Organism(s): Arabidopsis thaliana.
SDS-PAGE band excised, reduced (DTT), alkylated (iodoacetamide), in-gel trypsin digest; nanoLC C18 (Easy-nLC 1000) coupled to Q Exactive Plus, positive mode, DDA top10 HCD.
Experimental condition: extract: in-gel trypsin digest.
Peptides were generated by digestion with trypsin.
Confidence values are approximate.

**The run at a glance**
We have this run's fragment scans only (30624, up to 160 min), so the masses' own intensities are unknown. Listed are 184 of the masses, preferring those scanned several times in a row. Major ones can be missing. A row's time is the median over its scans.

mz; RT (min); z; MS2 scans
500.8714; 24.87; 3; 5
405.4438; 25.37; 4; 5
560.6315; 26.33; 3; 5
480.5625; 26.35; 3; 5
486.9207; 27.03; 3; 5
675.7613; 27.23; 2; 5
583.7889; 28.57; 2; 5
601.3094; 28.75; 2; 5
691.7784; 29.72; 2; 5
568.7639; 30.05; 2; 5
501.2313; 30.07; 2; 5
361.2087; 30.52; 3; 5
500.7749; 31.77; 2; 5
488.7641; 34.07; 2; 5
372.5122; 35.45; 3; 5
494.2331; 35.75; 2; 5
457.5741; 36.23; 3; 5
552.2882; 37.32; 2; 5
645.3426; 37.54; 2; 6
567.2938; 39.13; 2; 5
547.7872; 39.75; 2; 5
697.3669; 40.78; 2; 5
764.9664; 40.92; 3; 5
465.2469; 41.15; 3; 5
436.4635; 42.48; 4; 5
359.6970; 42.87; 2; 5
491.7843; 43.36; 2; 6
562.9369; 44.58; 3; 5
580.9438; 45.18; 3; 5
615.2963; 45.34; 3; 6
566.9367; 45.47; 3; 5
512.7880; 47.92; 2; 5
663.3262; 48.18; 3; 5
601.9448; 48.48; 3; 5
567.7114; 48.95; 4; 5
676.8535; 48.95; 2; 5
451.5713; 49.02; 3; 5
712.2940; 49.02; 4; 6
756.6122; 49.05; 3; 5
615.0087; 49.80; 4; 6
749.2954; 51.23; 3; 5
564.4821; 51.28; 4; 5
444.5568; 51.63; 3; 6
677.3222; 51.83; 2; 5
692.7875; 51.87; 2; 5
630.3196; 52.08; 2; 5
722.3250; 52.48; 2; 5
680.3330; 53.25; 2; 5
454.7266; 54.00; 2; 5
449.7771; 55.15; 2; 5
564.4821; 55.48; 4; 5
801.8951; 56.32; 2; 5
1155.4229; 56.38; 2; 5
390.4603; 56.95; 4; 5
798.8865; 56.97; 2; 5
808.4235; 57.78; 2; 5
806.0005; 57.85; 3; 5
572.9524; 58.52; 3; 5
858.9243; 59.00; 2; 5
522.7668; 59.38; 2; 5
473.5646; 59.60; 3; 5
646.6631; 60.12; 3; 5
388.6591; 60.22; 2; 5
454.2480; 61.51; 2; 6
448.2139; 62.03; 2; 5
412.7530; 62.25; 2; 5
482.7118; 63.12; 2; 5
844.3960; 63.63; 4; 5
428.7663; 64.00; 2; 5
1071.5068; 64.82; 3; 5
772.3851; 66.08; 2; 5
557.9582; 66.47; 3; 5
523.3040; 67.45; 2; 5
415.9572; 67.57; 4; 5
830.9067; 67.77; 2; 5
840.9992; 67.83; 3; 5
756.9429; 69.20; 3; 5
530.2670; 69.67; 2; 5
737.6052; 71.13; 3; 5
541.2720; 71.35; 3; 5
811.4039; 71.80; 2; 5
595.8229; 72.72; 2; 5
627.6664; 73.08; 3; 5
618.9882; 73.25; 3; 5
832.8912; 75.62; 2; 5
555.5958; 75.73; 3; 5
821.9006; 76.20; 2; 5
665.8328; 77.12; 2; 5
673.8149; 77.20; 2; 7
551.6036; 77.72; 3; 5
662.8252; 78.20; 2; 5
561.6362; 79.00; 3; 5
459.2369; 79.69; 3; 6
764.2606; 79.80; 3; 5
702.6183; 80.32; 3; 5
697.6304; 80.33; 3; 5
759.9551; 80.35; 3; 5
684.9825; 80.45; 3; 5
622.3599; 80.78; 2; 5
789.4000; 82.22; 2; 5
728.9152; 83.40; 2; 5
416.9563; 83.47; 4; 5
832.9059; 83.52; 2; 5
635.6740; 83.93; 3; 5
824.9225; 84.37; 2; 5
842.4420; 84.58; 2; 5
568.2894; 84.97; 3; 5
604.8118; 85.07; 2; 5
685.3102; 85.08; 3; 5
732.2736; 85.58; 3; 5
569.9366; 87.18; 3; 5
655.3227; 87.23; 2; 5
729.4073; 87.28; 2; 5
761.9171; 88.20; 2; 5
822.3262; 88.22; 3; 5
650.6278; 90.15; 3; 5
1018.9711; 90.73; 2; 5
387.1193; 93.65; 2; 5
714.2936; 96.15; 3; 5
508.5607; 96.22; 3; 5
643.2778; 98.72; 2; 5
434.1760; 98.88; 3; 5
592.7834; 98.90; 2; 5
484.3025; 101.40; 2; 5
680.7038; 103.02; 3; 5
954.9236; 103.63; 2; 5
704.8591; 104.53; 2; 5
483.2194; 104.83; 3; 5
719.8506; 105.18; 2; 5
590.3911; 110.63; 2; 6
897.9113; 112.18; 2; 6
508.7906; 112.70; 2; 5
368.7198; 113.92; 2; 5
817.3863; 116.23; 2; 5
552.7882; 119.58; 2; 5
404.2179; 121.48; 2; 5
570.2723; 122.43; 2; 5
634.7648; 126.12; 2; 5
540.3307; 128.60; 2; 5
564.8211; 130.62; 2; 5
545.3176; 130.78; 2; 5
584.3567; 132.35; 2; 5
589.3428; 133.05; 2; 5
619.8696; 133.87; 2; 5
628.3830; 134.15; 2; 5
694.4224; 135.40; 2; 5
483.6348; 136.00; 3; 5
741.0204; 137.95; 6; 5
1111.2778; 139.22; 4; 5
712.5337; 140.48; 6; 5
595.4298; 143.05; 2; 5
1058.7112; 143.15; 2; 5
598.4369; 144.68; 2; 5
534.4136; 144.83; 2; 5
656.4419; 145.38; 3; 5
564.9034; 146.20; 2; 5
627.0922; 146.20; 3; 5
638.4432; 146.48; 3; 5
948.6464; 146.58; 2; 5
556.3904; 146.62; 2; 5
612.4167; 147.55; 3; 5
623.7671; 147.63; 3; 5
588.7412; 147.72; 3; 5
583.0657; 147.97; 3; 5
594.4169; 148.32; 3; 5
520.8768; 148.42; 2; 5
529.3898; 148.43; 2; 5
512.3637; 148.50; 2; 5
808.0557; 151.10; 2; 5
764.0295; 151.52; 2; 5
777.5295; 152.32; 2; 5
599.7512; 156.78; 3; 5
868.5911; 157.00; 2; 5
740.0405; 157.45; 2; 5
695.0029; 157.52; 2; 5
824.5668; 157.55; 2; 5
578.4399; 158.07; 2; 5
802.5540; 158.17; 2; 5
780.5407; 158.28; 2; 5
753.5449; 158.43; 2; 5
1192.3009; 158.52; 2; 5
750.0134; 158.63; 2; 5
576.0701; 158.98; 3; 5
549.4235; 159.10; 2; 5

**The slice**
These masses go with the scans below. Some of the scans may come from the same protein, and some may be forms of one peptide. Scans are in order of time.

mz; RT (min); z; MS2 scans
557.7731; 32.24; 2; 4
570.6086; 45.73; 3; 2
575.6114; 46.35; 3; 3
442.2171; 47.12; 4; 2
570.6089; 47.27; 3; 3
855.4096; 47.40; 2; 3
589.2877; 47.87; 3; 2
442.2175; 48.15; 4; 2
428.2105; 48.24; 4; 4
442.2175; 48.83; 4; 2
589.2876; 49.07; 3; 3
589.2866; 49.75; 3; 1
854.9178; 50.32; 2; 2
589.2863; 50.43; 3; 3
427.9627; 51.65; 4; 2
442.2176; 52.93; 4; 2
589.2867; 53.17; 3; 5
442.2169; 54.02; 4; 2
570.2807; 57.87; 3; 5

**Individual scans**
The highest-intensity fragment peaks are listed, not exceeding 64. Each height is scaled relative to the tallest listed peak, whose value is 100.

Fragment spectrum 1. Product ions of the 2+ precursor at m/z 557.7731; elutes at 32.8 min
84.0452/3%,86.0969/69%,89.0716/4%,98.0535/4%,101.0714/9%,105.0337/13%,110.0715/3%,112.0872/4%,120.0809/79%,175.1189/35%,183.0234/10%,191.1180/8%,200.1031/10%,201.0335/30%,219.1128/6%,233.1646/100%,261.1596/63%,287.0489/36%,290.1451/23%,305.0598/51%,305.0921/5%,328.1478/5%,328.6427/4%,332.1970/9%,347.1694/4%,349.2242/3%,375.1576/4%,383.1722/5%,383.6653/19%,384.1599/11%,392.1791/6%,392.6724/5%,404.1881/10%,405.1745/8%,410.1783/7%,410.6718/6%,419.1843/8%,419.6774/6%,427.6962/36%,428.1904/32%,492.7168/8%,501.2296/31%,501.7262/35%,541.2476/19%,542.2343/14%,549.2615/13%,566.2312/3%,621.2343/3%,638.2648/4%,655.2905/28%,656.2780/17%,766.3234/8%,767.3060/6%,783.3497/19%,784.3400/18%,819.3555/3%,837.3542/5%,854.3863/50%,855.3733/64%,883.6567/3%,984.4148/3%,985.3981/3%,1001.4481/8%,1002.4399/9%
Peak identities:
175.1189,y1
290.1451,y2
404.1881,y3
541.2476,y4
655.2905,y5
328.1478,y5 2+
783.3497,y6
392.1791,y6 2+
854.3863,y7
427.6962,y7 2+
1001.4481,y8
501.2296,y8 2+
261.1596,b2
332.1970,b3
638.2648,y5-NH3
766.3234,y6-NH3
383.1722,y6-H2O 2+
383.6653,y6-NH3 2+
837.3542,y7-NH3
419.1843,y7-NH3 2+
492.7168,y8-NH3 2+
233.1646,a2
549.2615,precursor-NH3 2+
191.1180,internal FA-CO
200.1031,internal AQ
219.1128,internal FA
347.1694,internal FAQ
84.0452,immonium Q-NH3
86.0969,immonium L/I
101.0714,immonium Q
110.0715,immonium H
112.0872,immonium R-NH3
120.0809,immonium F
Likeliest peptide: LFAQNHNDR, 0.99

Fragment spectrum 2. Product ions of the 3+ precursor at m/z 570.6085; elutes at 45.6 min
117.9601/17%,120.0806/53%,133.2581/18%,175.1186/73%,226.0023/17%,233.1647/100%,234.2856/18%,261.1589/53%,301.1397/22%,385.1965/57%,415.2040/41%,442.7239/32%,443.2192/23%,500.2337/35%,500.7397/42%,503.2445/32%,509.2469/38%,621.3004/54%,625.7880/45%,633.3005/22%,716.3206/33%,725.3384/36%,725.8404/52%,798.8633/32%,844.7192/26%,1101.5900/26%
Compared with scan 1, the neutral mass is about 595.27 Da heavier. Recurring here: that scan's b2 and y1. Shifted by that mass, divided by the ion's charge: scan 1's y5 2+ to 625.7880 (y10 2+ here), y7 2+ to 725.3384 (y12 2+ here), y8 2+ to 798.8633 (y13 2+ here).
Peak identities:
175.1186,y1
442.7239,y7 2+
500.2337,y8 2+
625.7880,y10 2+
725.3384,y12 2+
798.8633,y13 2+
261.1589,b2
716.3206,y12-H2O 2+
233.1647,a2
120.0806,immonium F
500.7397,y8 2+ isotope
725.8404,y12 2+ isotope
Likeliest peptide: LFAQNHN[+0.9840]DRHSVDR, 0.85

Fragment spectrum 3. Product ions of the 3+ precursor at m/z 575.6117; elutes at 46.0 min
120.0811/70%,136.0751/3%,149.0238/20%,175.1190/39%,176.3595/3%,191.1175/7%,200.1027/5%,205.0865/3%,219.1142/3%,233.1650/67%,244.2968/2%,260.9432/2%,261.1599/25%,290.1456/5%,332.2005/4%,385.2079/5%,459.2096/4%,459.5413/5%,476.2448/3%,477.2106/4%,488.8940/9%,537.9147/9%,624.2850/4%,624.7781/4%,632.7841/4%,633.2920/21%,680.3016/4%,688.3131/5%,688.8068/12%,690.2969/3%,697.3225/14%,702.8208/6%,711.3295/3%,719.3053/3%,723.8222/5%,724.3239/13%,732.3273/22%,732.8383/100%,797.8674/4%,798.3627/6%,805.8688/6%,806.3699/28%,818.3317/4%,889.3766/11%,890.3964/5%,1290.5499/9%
Compared with scan 2, the neutral mass is about 15.01 Da heavier. Recurring here: scan 2's b2 and y1. Moved by the same mass, divided by the ion's charge: scan 2's y10 2+ to 633.2920, y12 2+ to 732.8383, y13 2+ to 806.3699.
Peak identities:
175.1190,y1
290.1456,y2
476.2448,y4
385.2079,y6 2+
633.2920,y10 2+
697.3225,y11 2+
732.8383,y12 2+
488.8940,y12 3+
806.3699,y13 2+
537.9147,y13 3+
261.1599,b2
332.2005,b3
624.2850,y10-H2O 2+
624.7781,y10-NH3 2+
688.3131,y11-H2O 2+
688.8068,y11-NH3 2+
723.8222,y12-H2O 2+
724.3239,y12-NH3 2+
797.8674,y13-NH3 2+
233.1650,a2
191.1175,internal FA-CO
200.1027,internal AQ
219.1142,internal FA
120.0811,immonium F
798.3627,y13-NH3 2+ isotope
Likeliest peptide: LFAQNH[+15.9949]NDRHSVDR, 0.65; or LFAQNHNDRH[+15.9949]SVDR, 0.05

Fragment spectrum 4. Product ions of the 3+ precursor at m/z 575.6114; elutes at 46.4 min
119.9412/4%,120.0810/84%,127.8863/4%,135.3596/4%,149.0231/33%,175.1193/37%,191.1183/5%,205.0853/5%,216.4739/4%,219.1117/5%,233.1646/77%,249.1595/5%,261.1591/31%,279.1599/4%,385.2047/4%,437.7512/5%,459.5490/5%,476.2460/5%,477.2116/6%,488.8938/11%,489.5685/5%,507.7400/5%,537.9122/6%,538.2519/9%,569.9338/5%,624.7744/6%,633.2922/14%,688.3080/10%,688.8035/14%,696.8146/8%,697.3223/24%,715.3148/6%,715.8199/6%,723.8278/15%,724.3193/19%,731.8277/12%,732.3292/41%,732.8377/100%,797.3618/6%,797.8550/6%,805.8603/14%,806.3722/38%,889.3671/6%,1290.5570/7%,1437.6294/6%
Peak identities:
175.1193,y1
476.2460,y4
507.7400,y8 2+
633.2922,y10 2+
697.3223,y11 2+
732.8377,y12 2+
488.8938,y12 3+
806.3722,y13 2+
261.1591,b2
624.7744,y10-NH3 2+
688.3080,y11-H2O 2+
688.8035,y11-NH3 2+
723.8278,y12-H2O 2+
724.3193,y12-NH3 2+
797.3618,y13-H2O 2+
797.8550,y13-NH3 2+
233.1646,a2
569.9338,precursor-NH3 3+
191.1183,internal FA-CO
219.1117,internal FA
120.0810,immonium F
Likeliest peptide: LFAQNHNDRH[+15.9949]SVDR, 0.45; or LFAQNH[+15.9949]NDRHSVDR, 0.20

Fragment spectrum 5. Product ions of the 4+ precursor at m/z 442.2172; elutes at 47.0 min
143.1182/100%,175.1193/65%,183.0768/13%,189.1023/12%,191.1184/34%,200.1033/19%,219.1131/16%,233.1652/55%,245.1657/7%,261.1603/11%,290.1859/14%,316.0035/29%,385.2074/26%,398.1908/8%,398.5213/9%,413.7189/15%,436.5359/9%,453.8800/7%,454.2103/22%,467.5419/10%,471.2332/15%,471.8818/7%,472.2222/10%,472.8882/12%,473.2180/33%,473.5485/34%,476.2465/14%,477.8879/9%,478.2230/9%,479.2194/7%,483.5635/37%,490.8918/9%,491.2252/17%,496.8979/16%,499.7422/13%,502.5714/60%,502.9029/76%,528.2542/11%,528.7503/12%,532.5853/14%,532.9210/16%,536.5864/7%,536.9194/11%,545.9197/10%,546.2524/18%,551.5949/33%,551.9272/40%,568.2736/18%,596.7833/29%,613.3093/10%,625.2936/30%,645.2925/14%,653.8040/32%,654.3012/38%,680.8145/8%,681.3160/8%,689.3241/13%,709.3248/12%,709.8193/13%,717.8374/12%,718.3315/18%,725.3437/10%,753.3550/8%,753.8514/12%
Against scan 2, this peptide measures about 56.04 Da heavier. Shared peaks include scan 2's b2 and y1. Shifted by that mass, divided by the ion's charge: that scan's y8 2+ to 528.2542, y10 2+ to 653.8040, y12 2+ to 753.3550.
Peak identities:
175.1193,y1
476.2465,y4
613.3093,y5
385.2074,y6 2+
471.2332,y7 2+
528.2542,y8 2+
596.7833,y9 2+
398.1908,y9 3+
653.8040,y10 2+
717.8374,y11 2+
753.3550,y12 2+
502.5714,y12 3+
551.5949,y13 3+
261.1603,b2
689.3241,b11 2+
645.2925,y10-NH3 2+
709.3248,y11-NH3 2+
568.2736,b9-H2O 2+
680.8145,b11-NH3 2+
233.1652,a2
398.5213,y9 3+ isotope
502.9029,y12 3+ isotope
551.9272,y13 3+ isotope
654.3012,y10 2+ isotope
681.3160,b11-NH3 2+ isotope
753.8514,y12 2+ isotope
Likeliest peptide: LFAQNHND[+57.0215]RHSVDR, 0.60; or LFAQNHNDRH[+57.0215]SVDR, 0.05; or LFAQNH[+57.0215]NDRHSVDR, 0.05

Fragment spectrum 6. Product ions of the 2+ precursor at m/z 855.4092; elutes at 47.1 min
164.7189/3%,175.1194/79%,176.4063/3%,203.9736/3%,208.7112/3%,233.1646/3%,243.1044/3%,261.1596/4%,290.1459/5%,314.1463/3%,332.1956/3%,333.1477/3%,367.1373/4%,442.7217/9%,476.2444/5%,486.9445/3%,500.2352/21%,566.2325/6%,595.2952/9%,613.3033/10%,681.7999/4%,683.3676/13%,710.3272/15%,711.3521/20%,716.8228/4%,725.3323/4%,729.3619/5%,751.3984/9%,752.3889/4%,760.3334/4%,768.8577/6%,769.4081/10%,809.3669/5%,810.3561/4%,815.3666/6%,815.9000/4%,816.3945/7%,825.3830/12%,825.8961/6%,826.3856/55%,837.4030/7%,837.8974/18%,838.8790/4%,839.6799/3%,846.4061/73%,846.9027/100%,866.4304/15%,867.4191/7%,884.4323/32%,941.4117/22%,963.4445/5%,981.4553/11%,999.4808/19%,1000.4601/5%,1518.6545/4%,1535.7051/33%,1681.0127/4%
Same neutral mass as scan 2, in a different charge state. Shared peaks include that scan's b2, y1, y7 2+, y8 2+ and y12 2+.
Peak identities:
175.1194,y1
290.1459,y2
476.2444,y4
613.3033,y5
769.4081,y6
884.4323,y7
442.7217,y7 2+
500.2352,y8 2+
725.3323,y12 2+
261.1596,b2
332.1956,b3
711.3521,b6
826.3856,b7
941.4117,b8
1535.7051,b13
595.2952,y5-H2O
751.3984,y6-H2O
752.3889,y6-NH3
866.4304,y7-H2O
867.4191,y7-NH3
981.4553,y8-H2O
716.8228,y12-NH3 2+
809.3669,b7-NH3
1518.6545,b13-NH3
233.1646,a2
846.4061,precursor-H2O 2+
846.9027,precursor-NH3 2+
314.1463,internal AQN
367.1373,internal NHN[+0.9840]
Likeliest peptide: LFAQNHN[+0.9840]DRHSVDR, 0.99

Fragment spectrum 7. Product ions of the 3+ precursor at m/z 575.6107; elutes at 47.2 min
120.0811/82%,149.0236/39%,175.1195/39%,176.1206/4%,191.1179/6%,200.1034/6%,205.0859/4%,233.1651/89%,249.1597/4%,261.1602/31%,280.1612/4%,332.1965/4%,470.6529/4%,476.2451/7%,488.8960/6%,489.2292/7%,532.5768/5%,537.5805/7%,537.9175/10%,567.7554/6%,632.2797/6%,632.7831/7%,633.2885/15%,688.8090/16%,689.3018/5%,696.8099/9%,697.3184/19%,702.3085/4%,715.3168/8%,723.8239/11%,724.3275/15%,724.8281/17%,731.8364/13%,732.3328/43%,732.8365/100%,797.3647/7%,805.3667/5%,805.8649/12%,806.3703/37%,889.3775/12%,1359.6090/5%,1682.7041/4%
Peak identities:
175.1195,y1
476.2451,y4
633.2885,y10 2+
697.3184,y11 2+
732.8365,y12 2+
488.8960,y12 3+
806.3703,y13 2+
537.9175,y13 3+
261.1602,b2
332.1965,b3
567.7554,y9-NH3 2+
688.8090,y11-NH3 2+
724.3275,y12-NH3 2+
797.3647,y13-H2O 2+
233.1651,a2
200.1034,internal AQ
120.0811,immonium F
176.1206,y1 isotope
489.2292,y12 3+ isotope
724.8281,y12-NH3 2+ isotope
Likeliest peptide: LFAQNH[+15.9949]NDRHSVDR, 0.20; or LFAQNHNDRH[+15.9949]SVDR, 0.20

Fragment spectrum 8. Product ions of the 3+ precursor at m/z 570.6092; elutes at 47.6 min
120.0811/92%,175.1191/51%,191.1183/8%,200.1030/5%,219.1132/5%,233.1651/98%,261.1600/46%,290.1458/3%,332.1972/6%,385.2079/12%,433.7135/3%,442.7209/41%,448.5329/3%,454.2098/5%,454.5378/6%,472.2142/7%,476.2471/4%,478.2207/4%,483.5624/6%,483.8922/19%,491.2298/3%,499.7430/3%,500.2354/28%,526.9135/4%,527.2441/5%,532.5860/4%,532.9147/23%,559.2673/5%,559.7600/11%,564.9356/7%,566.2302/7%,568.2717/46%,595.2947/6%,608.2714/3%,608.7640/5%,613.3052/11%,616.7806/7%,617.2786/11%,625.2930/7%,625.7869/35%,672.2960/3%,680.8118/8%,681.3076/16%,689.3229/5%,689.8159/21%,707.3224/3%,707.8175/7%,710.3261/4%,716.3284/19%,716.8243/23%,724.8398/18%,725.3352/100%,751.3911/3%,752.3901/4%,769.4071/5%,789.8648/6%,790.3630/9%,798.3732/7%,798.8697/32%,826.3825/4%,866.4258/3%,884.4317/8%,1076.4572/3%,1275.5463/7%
The same neutral mass as scan 6, in a different charge state. A modification may sit on another residue here, which would move the fragments between the two sites. Recurring here: scan 6's y1, y2, y4, y5, y6, y7, y7 2+ and y12 2+.
Peak identities:
175.1191,y1
290.1458,y2
476.2471,y4
613.3052,y5
769.4071,y6
385.2079,y6 2+
884.4317,y7
442.7209,y7 2+
499.7430,y8 2+
568.2717,y9 2+
625.7869,y10 2+
689.8159,y11 2+
725.3352,y12 2+
483.8922,y12 3+
798.8697,y13 2+
532.9147,y13 3+
261.1600,b2
332.1972,b3
826.3825,b7
595.2947,y5-H2O
751.3911,y6-H2O
866.4258,y7-H2O
433.7135,y7-H2O 2+
491.2298,y8-NH3 2+
559.2673,y9-H2O 2+
559.7600,y9-NH3 2+
616.7806,y10-H2O 2+
680.8118,y11-H2O 2+
681.3076,y11-NH3 2+
716.3284,y12-H2O 2+
716.8243,y12-NH3 2+
789.8648,y13-H2O 2+
233.1651,a2
564.9356,precursor-NH3 3+
191.1183,internal FA-CO
200.1030,internal AQ
219.1132,internal FA
120.0811,immonium F
617.2786,y10-H2O 2+ isotope
790.3630,y13-H2O 2+ isotope
Likeliest peptide: LFAQN[+0.9840]HNDRHSVDR, 0.65; or LFAQNHN[+0.9840]DRHSVDR, 0.25; or LFAQ[+0.9840]NHNDRHSVDR, 0.05

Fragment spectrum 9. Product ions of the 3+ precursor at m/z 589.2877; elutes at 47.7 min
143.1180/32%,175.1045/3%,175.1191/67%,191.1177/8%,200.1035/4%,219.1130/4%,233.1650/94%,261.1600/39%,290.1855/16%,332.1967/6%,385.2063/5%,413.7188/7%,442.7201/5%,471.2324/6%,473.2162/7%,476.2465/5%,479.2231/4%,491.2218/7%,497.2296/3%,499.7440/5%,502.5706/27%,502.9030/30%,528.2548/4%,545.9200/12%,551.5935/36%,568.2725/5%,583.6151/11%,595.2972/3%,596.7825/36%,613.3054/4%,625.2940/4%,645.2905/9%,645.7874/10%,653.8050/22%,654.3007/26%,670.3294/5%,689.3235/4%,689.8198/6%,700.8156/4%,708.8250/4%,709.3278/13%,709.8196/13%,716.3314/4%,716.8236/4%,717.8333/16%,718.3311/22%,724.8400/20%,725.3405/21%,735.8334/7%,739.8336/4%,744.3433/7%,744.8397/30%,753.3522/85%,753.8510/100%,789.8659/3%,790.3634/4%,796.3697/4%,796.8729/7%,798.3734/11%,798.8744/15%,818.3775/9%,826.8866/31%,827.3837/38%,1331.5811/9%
Peak identities:
175.1191,y1
476.2465,y4
613.3054,y5
385.2063,y6 2+
471.2324,y7 2+
528.2548,y8 2+
596.7825,y9 2+
653.8050,y10 2+
717.8333,y11 2+
753.3522,y12 2+
502.5706,y12 3+
826.8866,y13 2+
551.5935,y13 3+
261.1600,b2
332.1967,b3
689.3235,b11 2+
796.3697,b13 2+
595.2972,y5-H2O
645.2905,y10-NH3 2+
708.8250,y11-H2O 2+
744.3433,y12-H2O 2+
744.8397,y12-NH3 2+
818.3775,y13-NH3 2+
568.2725,b9-H2O 2+
233.1650,a2
583.6151,precursor-NH3 3+
191.1177,internal FA-CO
200.1035,internal AQ
219.1130,internal FA
502.9030,y12 3+ isotope
645.7874,y10-NH3 2+ isotope
654.3007,y10 2+ isotope
689.8198,b11 2+ isotope
718.3311,y11 2+ isotope
753.8510,y12 2+ isotope
796.8729,b13 2+ isotope
827.3837,y13 2+ isotope
Likeliest peptide: LFAQNHND[+57.0215]RHSVDR, 0.40; or LFAQNH[+57.0215]NDRHSVDR, 0.25; or LFAQNHNDRH[+57.0215]SVDR, 0.05

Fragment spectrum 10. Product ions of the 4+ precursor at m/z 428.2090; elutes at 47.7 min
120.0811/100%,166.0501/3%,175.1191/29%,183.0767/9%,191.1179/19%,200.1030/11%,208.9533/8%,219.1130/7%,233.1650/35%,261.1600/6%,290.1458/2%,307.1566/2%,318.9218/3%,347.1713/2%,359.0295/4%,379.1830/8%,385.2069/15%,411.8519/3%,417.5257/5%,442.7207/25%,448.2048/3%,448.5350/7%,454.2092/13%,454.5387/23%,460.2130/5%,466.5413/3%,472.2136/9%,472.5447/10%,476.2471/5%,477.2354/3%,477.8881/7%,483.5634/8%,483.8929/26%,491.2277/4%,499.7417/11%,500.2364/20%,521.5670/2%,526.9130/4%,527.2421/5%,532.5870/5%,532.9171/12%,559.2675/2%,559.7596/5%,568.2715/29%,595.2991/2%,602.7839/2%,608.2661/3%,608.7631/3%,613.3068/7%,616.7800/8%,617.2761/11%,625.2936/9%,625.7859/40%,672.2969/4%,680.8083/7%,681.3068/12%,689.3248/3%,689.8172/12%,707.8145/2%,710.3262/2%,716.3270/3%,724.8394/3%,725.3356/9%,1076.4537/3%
Same neutral mass as scan 6, in a different charge state. A modification may sit on another residue here, which would move the fragments between the two sites. Recurring here: that scan's b2, y1, y2, y4, y5, y7 2+ and y12 2+.
Peak identities:
175.1191,y1
290.1458,y2
476.2471,y4
613.3068,y5
307.1566,y5 2+
385.2069,y6 2+
442.7207,y7 2+
499.7417,y8 2+
568.2715,y9 2+
379.1830,y9 3+
625.7859,y10 2+
417.5257,y10 3+
689.8172,y11 2+
460.2130,y11 3+
725.3356,y12 2+
483.8929,y12 3+
532.9171,y13 3+
261.1600,b2
595.2991,y5-H2O
491.2277,y8-NH3 2+
559.2675,y9-H2O 2+
559.7596,y9-NH3 2+
616.7800,y10-H2O 2+
617.2761,y10-NH3 2+
680.8083,y11-H2O 2+
681.3068,y11-NH3 2+
716.3270,y12-H2O 2+
233.1650,a2
191.1179,internal FA-CO
200.1030,internal AQ
219.1130,internal FA
347.1713,internal FAQ
120.0811,immonium F
Likeliest peptide: LFAQN[+0.9840]HNDRHSVDR, 0.75; or LFAQ[+0.9840]NHNDRHSVDR, 0.20

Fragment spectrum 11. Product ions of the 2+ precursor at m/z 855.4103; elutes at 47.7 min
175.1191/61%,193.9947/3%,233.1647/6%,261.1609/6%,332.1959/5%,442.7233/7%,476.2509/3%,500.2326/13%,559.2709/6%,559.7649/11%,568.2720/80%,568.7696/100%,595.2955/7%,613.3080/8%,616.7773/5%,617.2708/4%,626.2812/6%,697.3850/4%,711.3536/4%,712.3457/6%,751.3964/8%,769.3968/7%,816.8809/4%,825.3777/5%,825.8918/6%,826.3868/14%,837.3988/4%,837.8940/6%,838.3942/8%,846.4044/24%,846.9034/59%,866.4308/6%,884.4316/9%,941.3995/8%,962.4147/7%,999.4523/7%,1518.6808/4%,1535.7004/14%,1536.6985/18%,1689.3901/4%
Same precursor as scan 6. The peaks in common include scan 6's b13, y1, y4, y5, y6, y7, y7 2+ and y8 2+.
Peak identities:
175.1191,y1
476.2509,y4
613.3080,y5
769.3968,y6
884.4316,y7
442.7233,y7 2+
999.4523,y8
500.2326,y8 2+
568.7696,y9 2+
261.1609,b2
332.1959,b3
711.3536,b6
826.3868,b7
941.3995,b8
1535.7004,b13
595.2955,y5-H2O
751.3964,y6-H2O
866.4308,y7-H2O
559.7649,y9-H2O 2+
616.7773,y10-H2O 2+
617.2708,y10-NH3 2+
1518.6808,b13-NH3
233.1647,a2
846.4044,precursor-H2O 2+
846.9034,precursor-NH3 2+
1536.6985,b13 isotope
Likeliest peptide: LFAQNHN[+0.9840]DRHSVDR, 0.95

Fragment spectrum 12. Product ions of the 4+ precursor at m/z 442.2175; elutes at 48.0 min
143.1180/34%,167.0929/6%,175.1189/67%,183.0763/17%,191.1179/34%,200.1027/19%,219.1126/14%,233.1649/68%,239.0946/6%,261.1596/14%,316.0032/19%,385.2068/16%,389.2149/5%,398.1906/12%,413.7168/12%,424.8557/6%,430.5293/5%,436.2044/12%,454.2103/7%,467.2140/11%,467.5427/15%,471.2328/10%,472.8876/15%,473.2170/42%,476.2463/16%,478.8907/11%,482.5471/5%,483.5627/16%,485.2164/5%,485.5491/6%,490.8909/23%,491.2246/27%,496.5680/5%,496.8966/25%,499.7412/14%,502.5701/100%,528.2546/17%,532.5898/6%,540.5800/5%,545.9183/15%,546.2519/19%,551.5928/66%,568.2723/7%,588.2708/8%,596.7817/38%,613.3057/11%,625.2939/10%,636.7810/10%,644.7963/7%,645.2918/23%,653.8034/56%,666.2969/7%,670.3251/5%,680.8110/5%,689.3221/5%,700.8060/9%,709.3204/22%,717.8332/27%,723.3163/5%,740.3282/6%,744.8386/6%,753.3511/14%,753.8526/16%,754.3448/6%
Peak identities:
175.1189,y1
389.2149,y3
476.2463,y4
613.3057,y5
385.2068,y6 2+
471.2328,y7 2+
528.2546,y8 2+
596.7817,y9 2+
398.1906,y9 3+
653.8034,y10 2+
436.2044,y10 3+
717.8332,y11 2+
478.8907,y11 3+
753.3511,y12 2+
502.5701,y12 3+
551.5928,y13 3+
261.1596,b2
689.3221,b11 2+
588.2708,y9-NH3 2+
644.7963,y10-H2O 2+
645.2918,y10-NH3 2+
709.3204,y11-NH3 2+
744.8386,y12-NH3 2+
568.2723,b9-H2O 2+
680.8110,b11-NH3 2+
233.1649,a2
191.1179,internal FA-CO
200.1027,internal AQ
219.1126,internal FA
753.8526,y12 2+ isotope
Likeliest peptide: LFAQNHND[+57.0215]RHSVDR, 0.45; or LFAQNHNDRH[+57.0215]SVDR, 0.20; or LFAQNH[+57.0215]NDRHSVDR, 0.05

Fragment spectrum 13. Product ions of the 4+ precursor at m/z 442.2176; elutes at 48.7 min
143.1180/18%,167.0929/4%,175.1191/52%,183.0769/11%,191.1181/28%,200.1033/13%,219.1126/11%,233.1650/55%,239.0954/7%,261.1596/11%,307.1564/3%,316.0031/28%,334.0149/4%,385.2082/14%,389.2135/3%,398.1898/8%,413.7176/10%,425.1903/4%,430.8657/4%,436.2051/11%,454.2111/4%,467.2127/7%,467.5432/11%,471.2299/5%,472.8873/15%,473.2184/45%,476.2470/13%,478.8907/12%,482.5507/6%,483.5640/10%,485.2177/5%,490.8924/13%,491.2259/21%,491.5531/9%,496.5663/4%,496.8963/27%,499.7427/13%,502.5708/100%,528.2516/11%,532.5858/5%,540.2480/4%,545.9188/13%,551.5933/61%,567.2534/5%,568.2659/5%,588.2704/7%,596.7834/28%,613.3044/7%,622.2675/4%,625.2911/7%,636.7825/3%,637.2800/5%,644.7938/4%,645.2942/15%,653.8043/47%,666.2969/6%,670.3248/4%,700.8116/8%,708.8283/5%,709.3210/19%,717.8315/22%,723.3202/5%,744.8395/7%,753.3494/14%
Relative to scan 11, this peptide measures about 56.04 Da heavier. The peaks in common include scan 11's b2, y1, y4 and y5. Moved by the same mass, divided by the ion's charge: that scan's y8 2+ to 528.2516, y9 2+ to 596.7834.
Peak identities:
175.1191,y1
389.2135,y3
476.2470,y4
613.3044,y5
307.1564,y5 2+
385.2082,y6 2+
471.2299,y7 2+
528.2516,y8 2+
596.7834,y9 2+
398.1898,y9 3+
653.8043,y10 2+
436.2051,y10 3+
717.8315,y11 2+
478.8907,y11 3+
753.3494,y12 2+
502.5708,y12 3+
551.5933,y13 3+
261.1596,b2
588.2704,y9-NH3 2+
644.7938,y10-H2O 2+
645.2942,y10-NH3 2+
708.8283,y11-H2O 2+
709.3210,y11-NH3 2+
744.8395,y12-NH3 2+
233.1650,a2
191.1181,internal FA-CO
200.1033,internal AQ
219.1126,internal FA
Likeliest peptide: LFAQNHND[+57.0215]RHSVDR, 0.55; or LFAQNHNDRH[+57.0215]SVDR, 0.10; or LFAQNH[+57.0215]NDRHSVDR, 0.05

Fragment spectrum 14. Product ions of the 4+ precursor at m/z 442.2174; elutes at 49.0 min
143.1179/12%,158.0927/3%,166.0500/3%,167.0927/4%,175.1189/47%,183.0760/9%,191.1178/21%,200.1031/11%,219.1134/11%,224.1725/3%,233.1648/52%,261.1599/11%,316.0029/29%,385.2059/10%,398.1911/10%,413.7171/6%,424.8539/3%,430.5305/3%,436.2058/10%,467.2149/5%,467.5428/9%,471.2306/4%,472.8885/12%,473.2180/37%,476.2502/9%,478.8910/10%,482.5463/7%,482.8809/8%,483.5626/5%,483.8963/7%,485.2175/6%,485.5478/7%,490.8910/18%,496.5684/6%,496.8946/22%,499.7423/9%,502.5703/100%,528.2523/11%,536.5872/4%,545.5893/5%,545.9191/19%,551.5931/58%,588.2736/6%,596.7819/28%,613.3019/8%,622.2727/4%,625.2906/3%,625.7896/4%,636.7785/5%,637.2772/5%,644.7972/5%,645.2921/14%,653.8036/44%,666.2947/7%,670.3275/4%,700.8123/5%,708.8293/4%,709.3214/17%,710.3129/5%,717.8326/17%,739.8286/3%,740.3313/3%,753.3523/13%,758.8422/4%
Peak identities:
175.1189,y1
476.2502,y4
670.3275,y5
413.7171,y6 2+
471.2306,y7 2+
528.2523,y8 2+
596.7819,y9 2+
398.1911,y9 3+
653.8036,y10 2+
436.2058,y10 3+
717.8326,y11 2+
478.8910,y11 3+
753.3523,y12 2+
502.5703,y12 3+
551.5931,y13 3+
261.1599,b2
158.0927,y1-NH3
588.2736,y9-NH3 2+
644.7972,y10-H2O 2+
645.2921,y10-NH3 2+
708.8293,y11-H2O 2+
709.3214,y11-NH3 2+
233.1648,a2
191.1178,internal FA-CO
200.1031,internal AQ
219.1134,internal FA
Likeliest peptide: LFAQNHNDRH[+57.0215]SVDR, 0.35; or LFAQNHND[+57.0215]RHSVDR, 0.25; or LFAQNHNDRHSVD[+57.0215]R, 0.05

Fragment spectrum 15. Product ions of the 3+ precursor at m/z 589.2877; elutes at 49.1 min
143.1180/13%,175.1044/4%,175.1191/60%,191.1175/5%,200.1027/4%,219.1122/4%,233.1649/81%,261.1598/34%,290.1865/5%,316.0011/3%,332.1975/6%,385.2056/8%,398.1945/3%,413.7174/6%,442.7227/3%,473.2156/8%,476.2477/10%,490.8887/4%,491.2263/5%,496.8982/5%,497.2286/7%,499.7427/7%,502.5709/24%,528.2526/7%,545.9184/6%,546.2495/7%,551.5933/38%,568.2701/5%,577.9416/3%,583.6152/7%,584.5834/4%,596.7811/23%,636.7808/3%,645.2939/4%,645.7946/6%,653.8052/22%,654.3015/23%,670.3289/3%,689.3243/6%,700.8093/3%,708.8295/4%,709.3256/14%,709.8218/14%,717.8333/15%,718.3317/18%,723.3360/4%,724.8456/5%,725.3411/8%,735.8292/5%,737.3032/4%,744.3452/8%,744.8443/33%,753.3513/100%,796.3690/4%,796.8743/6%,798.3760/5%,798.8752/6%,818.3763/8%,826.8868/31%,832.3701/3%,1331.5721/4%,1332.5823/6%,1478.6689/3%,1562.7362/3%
Compared with scan 11, this peptide measures about 56.04 Da heavier. Recurring here: scan 11's b2, b3, y1 and y4. Moved by the same mass, divided by the ion's charge: that scan's y8 2+ to 528.2526, y9 2+ to 596.7811.
Peak identities:
175.1191,y1
476.2477,y4
670.3289,y5
413.7174,y6 2+
528.2526,y8 2+
596.7811,y9 2+
653.8052,y10 2+
717.8333,y11 2+
753.3513,y12 2+
502.5709,y12 3+
826.8868,y13 2+
551.5933,y13 3+
261.1598,b2
332.1975,b3
689.3243,b11 2+
796.3690,b13 2+
645.2939,y10-NH3 2+
708.8295,y11-H2O 2+
709.3256,y11-NH3 2+
744.3452,y12-H2O 2+
744.8443,y12-NH3 2+
818.3763,y13-NH3 2+
233.1649,a2
583.6152,precursor-NH3 3+
191.1175,internal FA-CO
200.1027,internal AQ
219.1122,internal FA
645.7946,y10-NH3 2+ isotope
654.3015,y10 2+ isotope
709.8218,y11-NH3 2+ isotope
718.3317,y11 2+ isotope
796.8743,b13 2+ isotope
Likeliest peptide: LFAQNHNDRH[+57.0215]SVDR, 0.55; or LFAQNH[+57.0215]NDRHSVDR, 0.15; or LFAQNHND[+57.0215]RHSVDR, 0.05

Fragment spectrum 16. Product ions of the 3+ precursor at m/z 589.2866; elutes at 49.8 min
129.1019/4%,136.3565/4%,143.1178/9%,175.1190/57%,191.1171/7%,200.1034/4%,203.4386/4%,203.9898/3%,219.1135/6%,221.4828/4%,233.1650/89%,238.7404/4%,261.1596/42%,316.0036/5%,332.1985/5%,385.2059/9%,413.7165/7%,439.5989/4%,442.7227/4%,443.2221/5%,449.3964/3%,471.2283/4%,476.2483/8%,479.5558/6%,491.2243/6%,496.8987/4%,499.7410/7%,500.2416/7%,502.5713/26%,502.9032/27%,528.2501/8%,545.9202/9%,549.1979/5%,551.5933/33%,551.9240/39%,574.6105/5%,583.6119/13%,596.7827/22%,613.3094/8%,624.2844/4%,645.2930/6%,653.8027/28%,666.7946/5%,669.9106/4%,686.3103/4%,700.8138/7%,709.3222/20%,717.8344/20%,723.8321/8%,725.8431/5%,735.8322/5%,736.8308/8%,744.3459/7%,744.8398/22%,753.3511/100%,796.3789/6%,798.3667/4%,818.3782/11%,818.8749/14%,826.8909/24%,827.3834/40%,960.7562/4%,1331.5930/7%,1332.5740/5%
Peak identities:
175.1190,y1
476.2483,y4
613.3094,y5
385.2059,y6 2+
442.7227,y7 2+
499.7410,y8 2+
596.7827,y9 2+
653.8027,y10 2+
717.8344,y11 2+
753.3511,y12 2+
502.5713,y12 3+
826.8909,y13 2+
551.5933,y13 3+
261.1596,b2
332.1985,b3
796.3789,b13 2+
491.2243,y8-NH3 2+
645.2930,y10-NH3 2+
709.3222,y11-NH3 2+
744.3459,y12-H2O 2+
744.8398,y12-NH3 2+
818.3782,y13-NH3 2+
443.2221,b4-NH3
233.1650,a2
583.6119,precursor-NH3 3+
191.1171,internal FA-CO
200.1034,internal AQ
219.1135,internal FA
500.2416,y8 2+ isotope
502.9032,y12 3+ isotope
551.9240,y13 3+ isotope
818.8749,y13-NH3 2+ isotope
Likeliest peptide: LFAQNH[+57.0215]NDRHSVDR, 0.35; or LFAQNHND[+57.0215]RHSVDR, 0.30

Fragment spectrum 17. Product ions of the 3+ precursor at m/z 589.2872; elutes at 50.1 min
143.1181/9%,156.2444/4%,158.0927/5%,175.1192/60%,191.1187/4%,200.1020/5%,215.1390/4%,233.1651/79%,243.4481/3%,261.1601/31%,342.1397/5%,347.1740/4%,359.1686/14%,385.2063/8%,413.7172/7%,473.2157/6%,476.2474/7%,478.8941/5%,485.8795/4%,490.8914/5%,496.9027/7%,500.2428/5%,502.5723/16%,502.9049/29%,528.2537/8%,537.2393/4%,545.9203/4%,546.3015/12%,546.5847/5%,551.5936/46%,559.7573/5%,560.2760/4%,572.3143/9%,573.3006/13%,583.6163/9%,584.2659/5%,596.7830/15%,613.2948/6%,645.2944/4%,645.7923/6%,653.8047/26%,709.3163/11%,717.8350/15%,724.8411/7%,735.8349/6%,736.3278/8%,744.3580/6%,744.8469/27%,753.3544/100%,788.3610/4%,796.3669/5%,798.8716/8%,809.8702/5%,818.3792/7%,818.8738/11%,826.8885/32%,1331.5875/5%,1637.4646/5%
Relative to scan 11, the neutral mass is about 56.03 Da heavier. Recurring here: that scan's b2, y1 and y4. Moved by the same mass, divided by the ion's charge: scan 11's y8 2+ to 528.2537, y9 2+ to 596.7830.
Peak identities:
175.1192,y1
476.2474,y4
385.2063,y6 2+
528.2537,y8 2+
596.7830,y9 2+
653.8047,y10 2+
717.8350,y11 2+
478.8941,y11 3+
753.3544,y12 2+
502.5723,y12 3+
826.8885,y13 2+
551.5936,y13 3+
261.1601,b2
796.3669,b13 2+
158.0927,y1-NH3
645.2944,y10-NH3 2+
709.3163,y11-NH3 2+
744.8469,y12-NH3 2+
818.3792,y13-NH3 2+
347.1740,b6-H2O 2+
233.1651,a2
583.6163,precursor-NH3 3+
200.1020,internal AQ
502.9049,y12 3+ isotope
645.7923,y10-NH3 2+ isotope
818.8738,y13-NH3 2+ isotope
Likeliest peptide: LFAQNHND[+57.0215]RHSVDR, 0.50; or LFAQNHNDRH[+57.0215]SVDR, 0.15

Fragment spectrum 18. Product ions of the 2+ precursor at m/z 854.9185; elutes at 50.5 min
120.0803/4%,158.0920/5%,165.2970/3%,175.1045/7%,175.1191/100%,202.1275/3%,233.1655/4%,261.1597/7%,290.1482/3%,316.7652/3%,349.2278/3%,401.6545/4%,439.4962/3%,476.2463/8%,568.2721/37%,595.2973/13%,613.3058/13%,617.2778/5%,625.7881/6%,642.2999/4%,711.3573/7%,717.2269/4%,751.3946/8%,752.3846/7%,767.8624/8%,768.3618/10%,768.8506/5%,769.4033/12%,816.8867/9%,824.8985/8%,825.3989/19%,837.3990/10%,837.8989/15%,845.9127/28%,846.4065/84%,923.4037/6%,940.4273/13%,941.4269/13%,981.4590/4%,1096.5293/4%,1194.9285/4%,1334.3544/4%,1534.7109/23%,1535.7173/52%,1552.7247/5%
Relative to scan 6, this peptide measures about 0.98 Da lighter. Recurring here: scan 6's b2, b6, y1, y2, y4, y5 and y6. Shifted by that mass: scan 6's b7 to 825.3989, b8 to 940.4273, b13 to 1534.7109.
Peak identities:
175.1191,y1
290.1482,y2
476.2463,y4
613.3058,y5
769.4033,y6
568.2721,y9 2+
261.1597,b2
711.3573,b6
825.3989,b7
940.4273,b8
1096.5293,b9
1534.7109,b13
767.8624,b13 2+
158.0920,y1-NH3
595.2973,y5-H2O
751.3946,y6-H2O
752.3846,y6-NH3
981.4590,y8-NH3
923.4037,b8-NH3
233.1655,a2
845.9127,precursor-H2O 2+
846.4065,precursor-NH3 2+
120.0803,immonium F
768.3618,b13 2+ isotope
941.4269,b8 isotope
Likeliest peptide: LFAQNHNDRHSVDR, 0.99

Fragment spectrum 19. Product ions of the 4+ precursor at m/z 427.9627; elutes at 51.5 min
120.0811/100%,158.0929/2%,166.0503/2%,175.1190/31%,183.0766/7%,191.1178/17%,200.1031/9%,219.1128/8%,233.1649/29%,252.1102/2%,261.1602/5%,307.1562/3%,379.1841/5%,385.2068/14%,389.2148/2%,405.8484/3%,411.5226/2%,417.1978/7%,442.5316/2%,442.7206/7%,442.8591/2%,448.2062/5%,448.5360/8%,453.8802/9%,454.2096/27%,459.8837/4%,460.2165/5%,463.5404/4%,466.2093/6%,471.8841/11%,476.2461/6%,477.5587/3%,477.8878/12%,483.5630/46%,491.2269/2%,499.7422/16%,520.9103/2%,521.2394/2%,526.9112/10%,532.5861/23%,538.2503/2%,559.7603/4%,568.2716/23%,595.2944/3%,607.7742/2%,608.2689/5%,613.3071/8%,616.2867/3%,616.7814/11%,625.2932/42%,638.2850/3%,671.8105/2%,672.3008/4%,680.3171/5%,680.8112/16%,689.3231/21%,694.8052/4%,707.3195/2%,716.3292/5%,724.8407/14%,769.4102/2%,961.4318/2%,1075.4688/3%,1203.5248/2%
The same neutral mass as scan 18, at another charge. Recurring here: that scan's b2, y1, y4, y5, y6 and y9 2+.
Peak identities:
175.1190,y1
389.2148,y3
476.2461,y4
613.3071,y5
307.1562,y5 2+
769.4102,y6
385.2068,y6 2+
442.7206,y7 2+
499.7422,y8 2+
568.2716,y9 2+
379.1841,y9 3+
625.2932,y10 2+
417.1978,y10 3+
689.3231,y11 2+
459.8837,y11 3+
724.8407,y12 2+
483.5630,y12 3+
532.5861,y13 3+
261.1602,b2
158.0929,y1-NH3
595.2944,y5-H2O
491.2269,y8-NH3 2+
559.7603,y9-NH3 2+
616.2867,y10-H2O 2+
616.7814,y10-NH3 2+
680.3171,y11-H2O 2+
680.8112,y11-NH3 2+
716.3292,y12-NH3 2+
233.1649,a2
191.1178,internal FA-CO
200.1031,internal AQ
219.1128,internal FA
252.1102,internal NH
120.0811,immonium F
460.2165,y11 3+ isotope
Likeliest peptide: LFAQNHNDRHSVDR, 0.99

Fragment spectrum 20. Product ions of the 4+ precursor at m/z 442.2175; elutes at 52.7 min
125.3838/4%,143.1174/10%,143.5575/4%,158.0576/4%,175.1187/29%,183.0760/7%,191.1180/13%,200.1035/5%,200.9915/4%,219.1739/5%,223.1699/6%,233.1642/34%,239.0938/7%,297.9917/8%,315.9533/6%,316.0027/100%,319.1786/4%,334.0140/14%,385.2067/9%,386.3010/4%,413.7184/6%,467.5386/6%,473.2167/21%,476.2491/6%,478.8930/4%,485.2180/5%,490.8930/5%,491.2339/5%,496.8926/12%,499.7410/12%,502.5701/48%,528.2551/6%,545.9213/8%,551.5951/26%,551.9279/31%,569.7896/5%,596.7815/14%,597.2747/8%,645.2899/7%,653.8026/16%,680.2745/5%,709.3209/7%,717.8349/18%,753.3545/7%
Peak identities:
175.1187,y1
476.2491,y4
385.2067,y6 2+
499.7410,y8 2+
596.7815,y9 2+
653.8026,y10 2+
717.8349,y11 2+
478.8930,y11 3+
753.3545,y12 2+
502.5701,y12 3+
551.5951,y13 3+
491.2339,y8-NH3 2+
645.2899,y10-NH3 2+
709.3209,y11-NH3 2+
233.1642,a2
200.1035,internal AQ
551.9279,y13 3+ isotope
Likeliest peptide: LFAQNH[+57.0215]NDRHSVDR, 0.35; or LFAQNHND[+57.0215]RHSVDR, 0.20; or LFAQNHNDRH[+57.0215]SVDR, 0.15

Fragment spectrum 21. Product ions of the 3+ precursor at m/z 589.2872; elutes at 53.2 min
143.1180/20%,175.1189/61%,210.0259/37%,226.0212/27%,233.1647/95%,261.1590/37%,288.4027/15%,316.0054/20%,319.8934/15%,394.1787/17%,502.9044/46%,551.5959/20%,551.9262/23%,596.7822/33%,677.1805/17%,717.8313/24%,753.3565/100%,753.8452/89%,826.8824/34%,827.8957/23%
Peak identities:
175.1189,y1
596.7822,y9 2+
717.8313,y11 2+
753.3565,y12 2+
826.8824,y13 2+
551.5959,y13 3+
261.1590,b2
233.1647,a2
551.9262,y13 3+ isotope
Likeliest peptide: LFAQNHND[+57.0215]RHSVDR, 0.10; or LFAQNHNDRHSVD[+57.0215]R, 0.10; or LFAQNH[+57.0215]NDRHSVDR, 0.05; or LFAQNHNDRH[+57.0215]SVDR, 0.05

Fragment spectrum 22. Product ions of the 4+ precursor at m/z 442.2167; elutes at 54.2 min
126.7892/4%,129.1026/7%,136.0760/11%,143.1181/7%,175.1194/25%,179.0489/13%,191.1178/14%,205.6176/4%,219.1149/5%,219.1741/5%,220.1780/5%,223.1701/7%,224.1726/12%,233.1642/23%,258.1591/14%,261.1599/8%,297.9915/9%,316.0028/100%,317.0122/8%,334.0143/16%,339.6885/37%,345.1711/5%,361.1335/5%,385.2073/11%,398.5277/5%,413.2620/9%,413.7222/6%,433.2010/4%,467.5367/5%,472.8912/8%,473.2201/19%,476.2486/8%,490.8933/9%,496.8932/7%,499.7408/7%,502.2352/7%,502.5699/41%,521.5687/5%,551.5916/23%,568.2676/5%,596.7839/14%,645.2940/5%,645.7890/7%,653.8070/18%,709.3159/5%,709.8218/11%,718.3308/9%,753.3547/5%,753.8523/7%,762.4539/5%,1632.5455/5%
Relative to scan 18, this peptide measures about 57.02 Da heavier. Recurring here: that scan's b2, y1 and y4. Moved by the same mass, divided by the ion's charge: scan 18's y9 2+ to 596.7839.
Peak identities:
175.1194,y1
476.2486,y4
385.2073,y6 2+
499.7408,y8 2+
596.7839,y9 2+
653.8070,y10 2+
753.3547,y12 2+
502.5699,y12 3+
551.5916,y13 3+
261.1599,b2
645.2940,y10-NH3 2+
709.3159,y11-NH3 2+
433.2010,b7-NH3 2+
568.2676,b9-H2O 2+
233.1642,a2
753.8523,y12 2+ isotope
Likeliest peptide: LFAQNH[+57.0215]NDRHSVDR, 0.65; or LFAQNHND[+57.0215]RHSVDR, 0.05

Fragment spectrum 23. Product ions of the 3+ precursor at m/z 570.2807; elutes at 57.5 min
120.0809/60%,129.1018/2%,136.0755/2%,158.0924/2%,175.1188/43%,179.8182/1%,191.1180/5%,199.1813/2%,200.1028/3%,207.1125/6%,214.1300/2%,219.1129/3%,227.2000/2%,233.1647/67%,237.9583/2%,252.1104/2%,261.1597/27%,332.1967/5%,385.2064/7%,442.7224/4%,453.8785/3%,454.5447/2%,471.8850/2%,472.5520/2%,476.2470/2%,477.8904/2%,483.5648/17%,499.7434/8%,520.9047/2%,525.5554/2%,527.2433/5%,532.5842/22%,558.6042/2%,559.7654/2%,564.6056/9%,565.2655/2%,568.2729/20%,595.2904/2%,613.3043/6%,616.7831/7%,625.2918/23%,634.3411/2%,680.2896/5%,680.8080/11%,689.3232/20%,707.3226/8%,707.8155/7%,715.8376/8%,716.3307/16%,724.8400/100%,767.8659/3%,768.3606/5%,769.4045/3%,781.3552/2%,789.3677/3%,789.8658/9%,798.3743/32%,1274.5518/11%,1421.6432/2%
Same neutral mass as scan 19, in a different charge state, but 6 min later. The peaks in common include that scan's y7 2+, y8 2+, y9 2+, y10 2+, y11 2+, y12 2+, y12 3+ and y13 3+.
Peak identities:
175.1188,y1
476.2470,y4
613.3043,y5
769.4045,y6
385.2064,y6 2+
442.7224,y7 2+
499.7434,y8 2+
568.2729,y9 2+
625.2918,y10 2+
689.3232,y11 2+
724.8400,y12 2+
483.5648,y12 3+
798.3743,y13 2+
532.5842,y13 3+
261.1597,b2
332.1967,b3
767.8659,b13 2+
158.0924,y1-NH3
595.2904,y5-H2O
616.7831,y10-NH3 2+
680.8080,y11-NH3 2+
715.8376,y12-H2O 2+
716.3307,y12-NH3 2+
789.3677,y13-H2O 2+
789.8658,y13-NH3 2+
233.1647,a2
564.6056,precursor-NH3 3+
191.1180,internal FA-CO
200.1028,internal AQ
219.1129,internal FA
252.1104,internal NH
120.0809,immonium F
768.3606,b13 2+ isotope
Likeliest peptide: LFAQNHNDRHSVDR, 0.99

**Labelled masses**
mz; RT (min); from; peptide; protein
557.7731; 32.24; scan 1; LFAQNHNDR; AGO1
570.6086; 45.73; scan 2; LFAQNHN[+0.9840]DRHSVDR; AGO1
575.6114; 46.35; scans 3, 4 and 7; LFAQNH[+15.9949]NDRHSVDR (uncertain); AGO1, if the peptide is right
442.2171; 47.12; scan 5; LFAQNHND[+57.0215]RHSVDR (uncertain); AGO1, if the peptide is right
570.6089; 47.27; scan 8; LFAQN[+0.9840]HNDRHSVDR (site uncertain); AGO1
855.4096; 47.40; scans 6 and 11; LFAQNHN[+0.9840]DRHSVDR; AGO1
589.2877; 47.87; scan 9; LFAQNHND[+57.0215]RHSVDR (only a guess); AGO1, if the peptide is right
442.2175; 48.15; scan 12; LFAQNHND[+57.0215]RHSVDR (only a guess); AGO1, if the peptide is right
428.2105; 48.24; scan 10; LFAQN[+0.9840]HNDRHSVDR (site uncertain); AGO1
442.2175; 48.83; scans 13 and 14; LFAQNHND[+57.0215]RHSVDR (uncertain); AGO1, if the peptide is right
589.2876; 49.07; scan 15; LFAQNHNDRH[+57.0215]SVDR (uncertain); AGO1, if the peptide is right
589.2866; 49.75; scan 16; LFAQNH[+57.0215]NDRHSVDR (only a guess); AGO1, if the peptide is right
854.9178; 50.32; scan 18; LFAQNHNDRHSVDR; AGO1
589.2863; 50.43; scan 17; LFAQNHND[+57.0215]RHSVDR (uncertain); AGO1, if the peptide is right
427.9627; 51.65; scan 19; LFAQNHNDRHSVDR; AGO1
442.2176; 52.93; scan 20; LFAQNH[+57.0215]NDRHSVDR (only a guess); AGO1, if the peptide is right
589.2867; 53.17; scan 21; LFAQNHND[+57.0215]RHSVDR (only a guess); AGO1, if the peptide is right
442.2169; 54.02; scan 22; LFAQNH[+57.0215]NDRHSVDR (uncertain); AGO1, if the peptide is right
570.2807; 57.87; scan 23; LFAQNHNDRHSVDR; AGO1

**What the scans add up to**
- Scans 1, 2, 6, 8, 10, 11, 18, 19 and 23: 2 peptides of Protein argonaute 1 (AGO1, O04379). These scans cover residues 892-905 of its 1048 residues. Scans 3, 4, 5, 7, 9, 12, 13, 14, 15, 16, 17, 20, 21 and 22 may belong here too.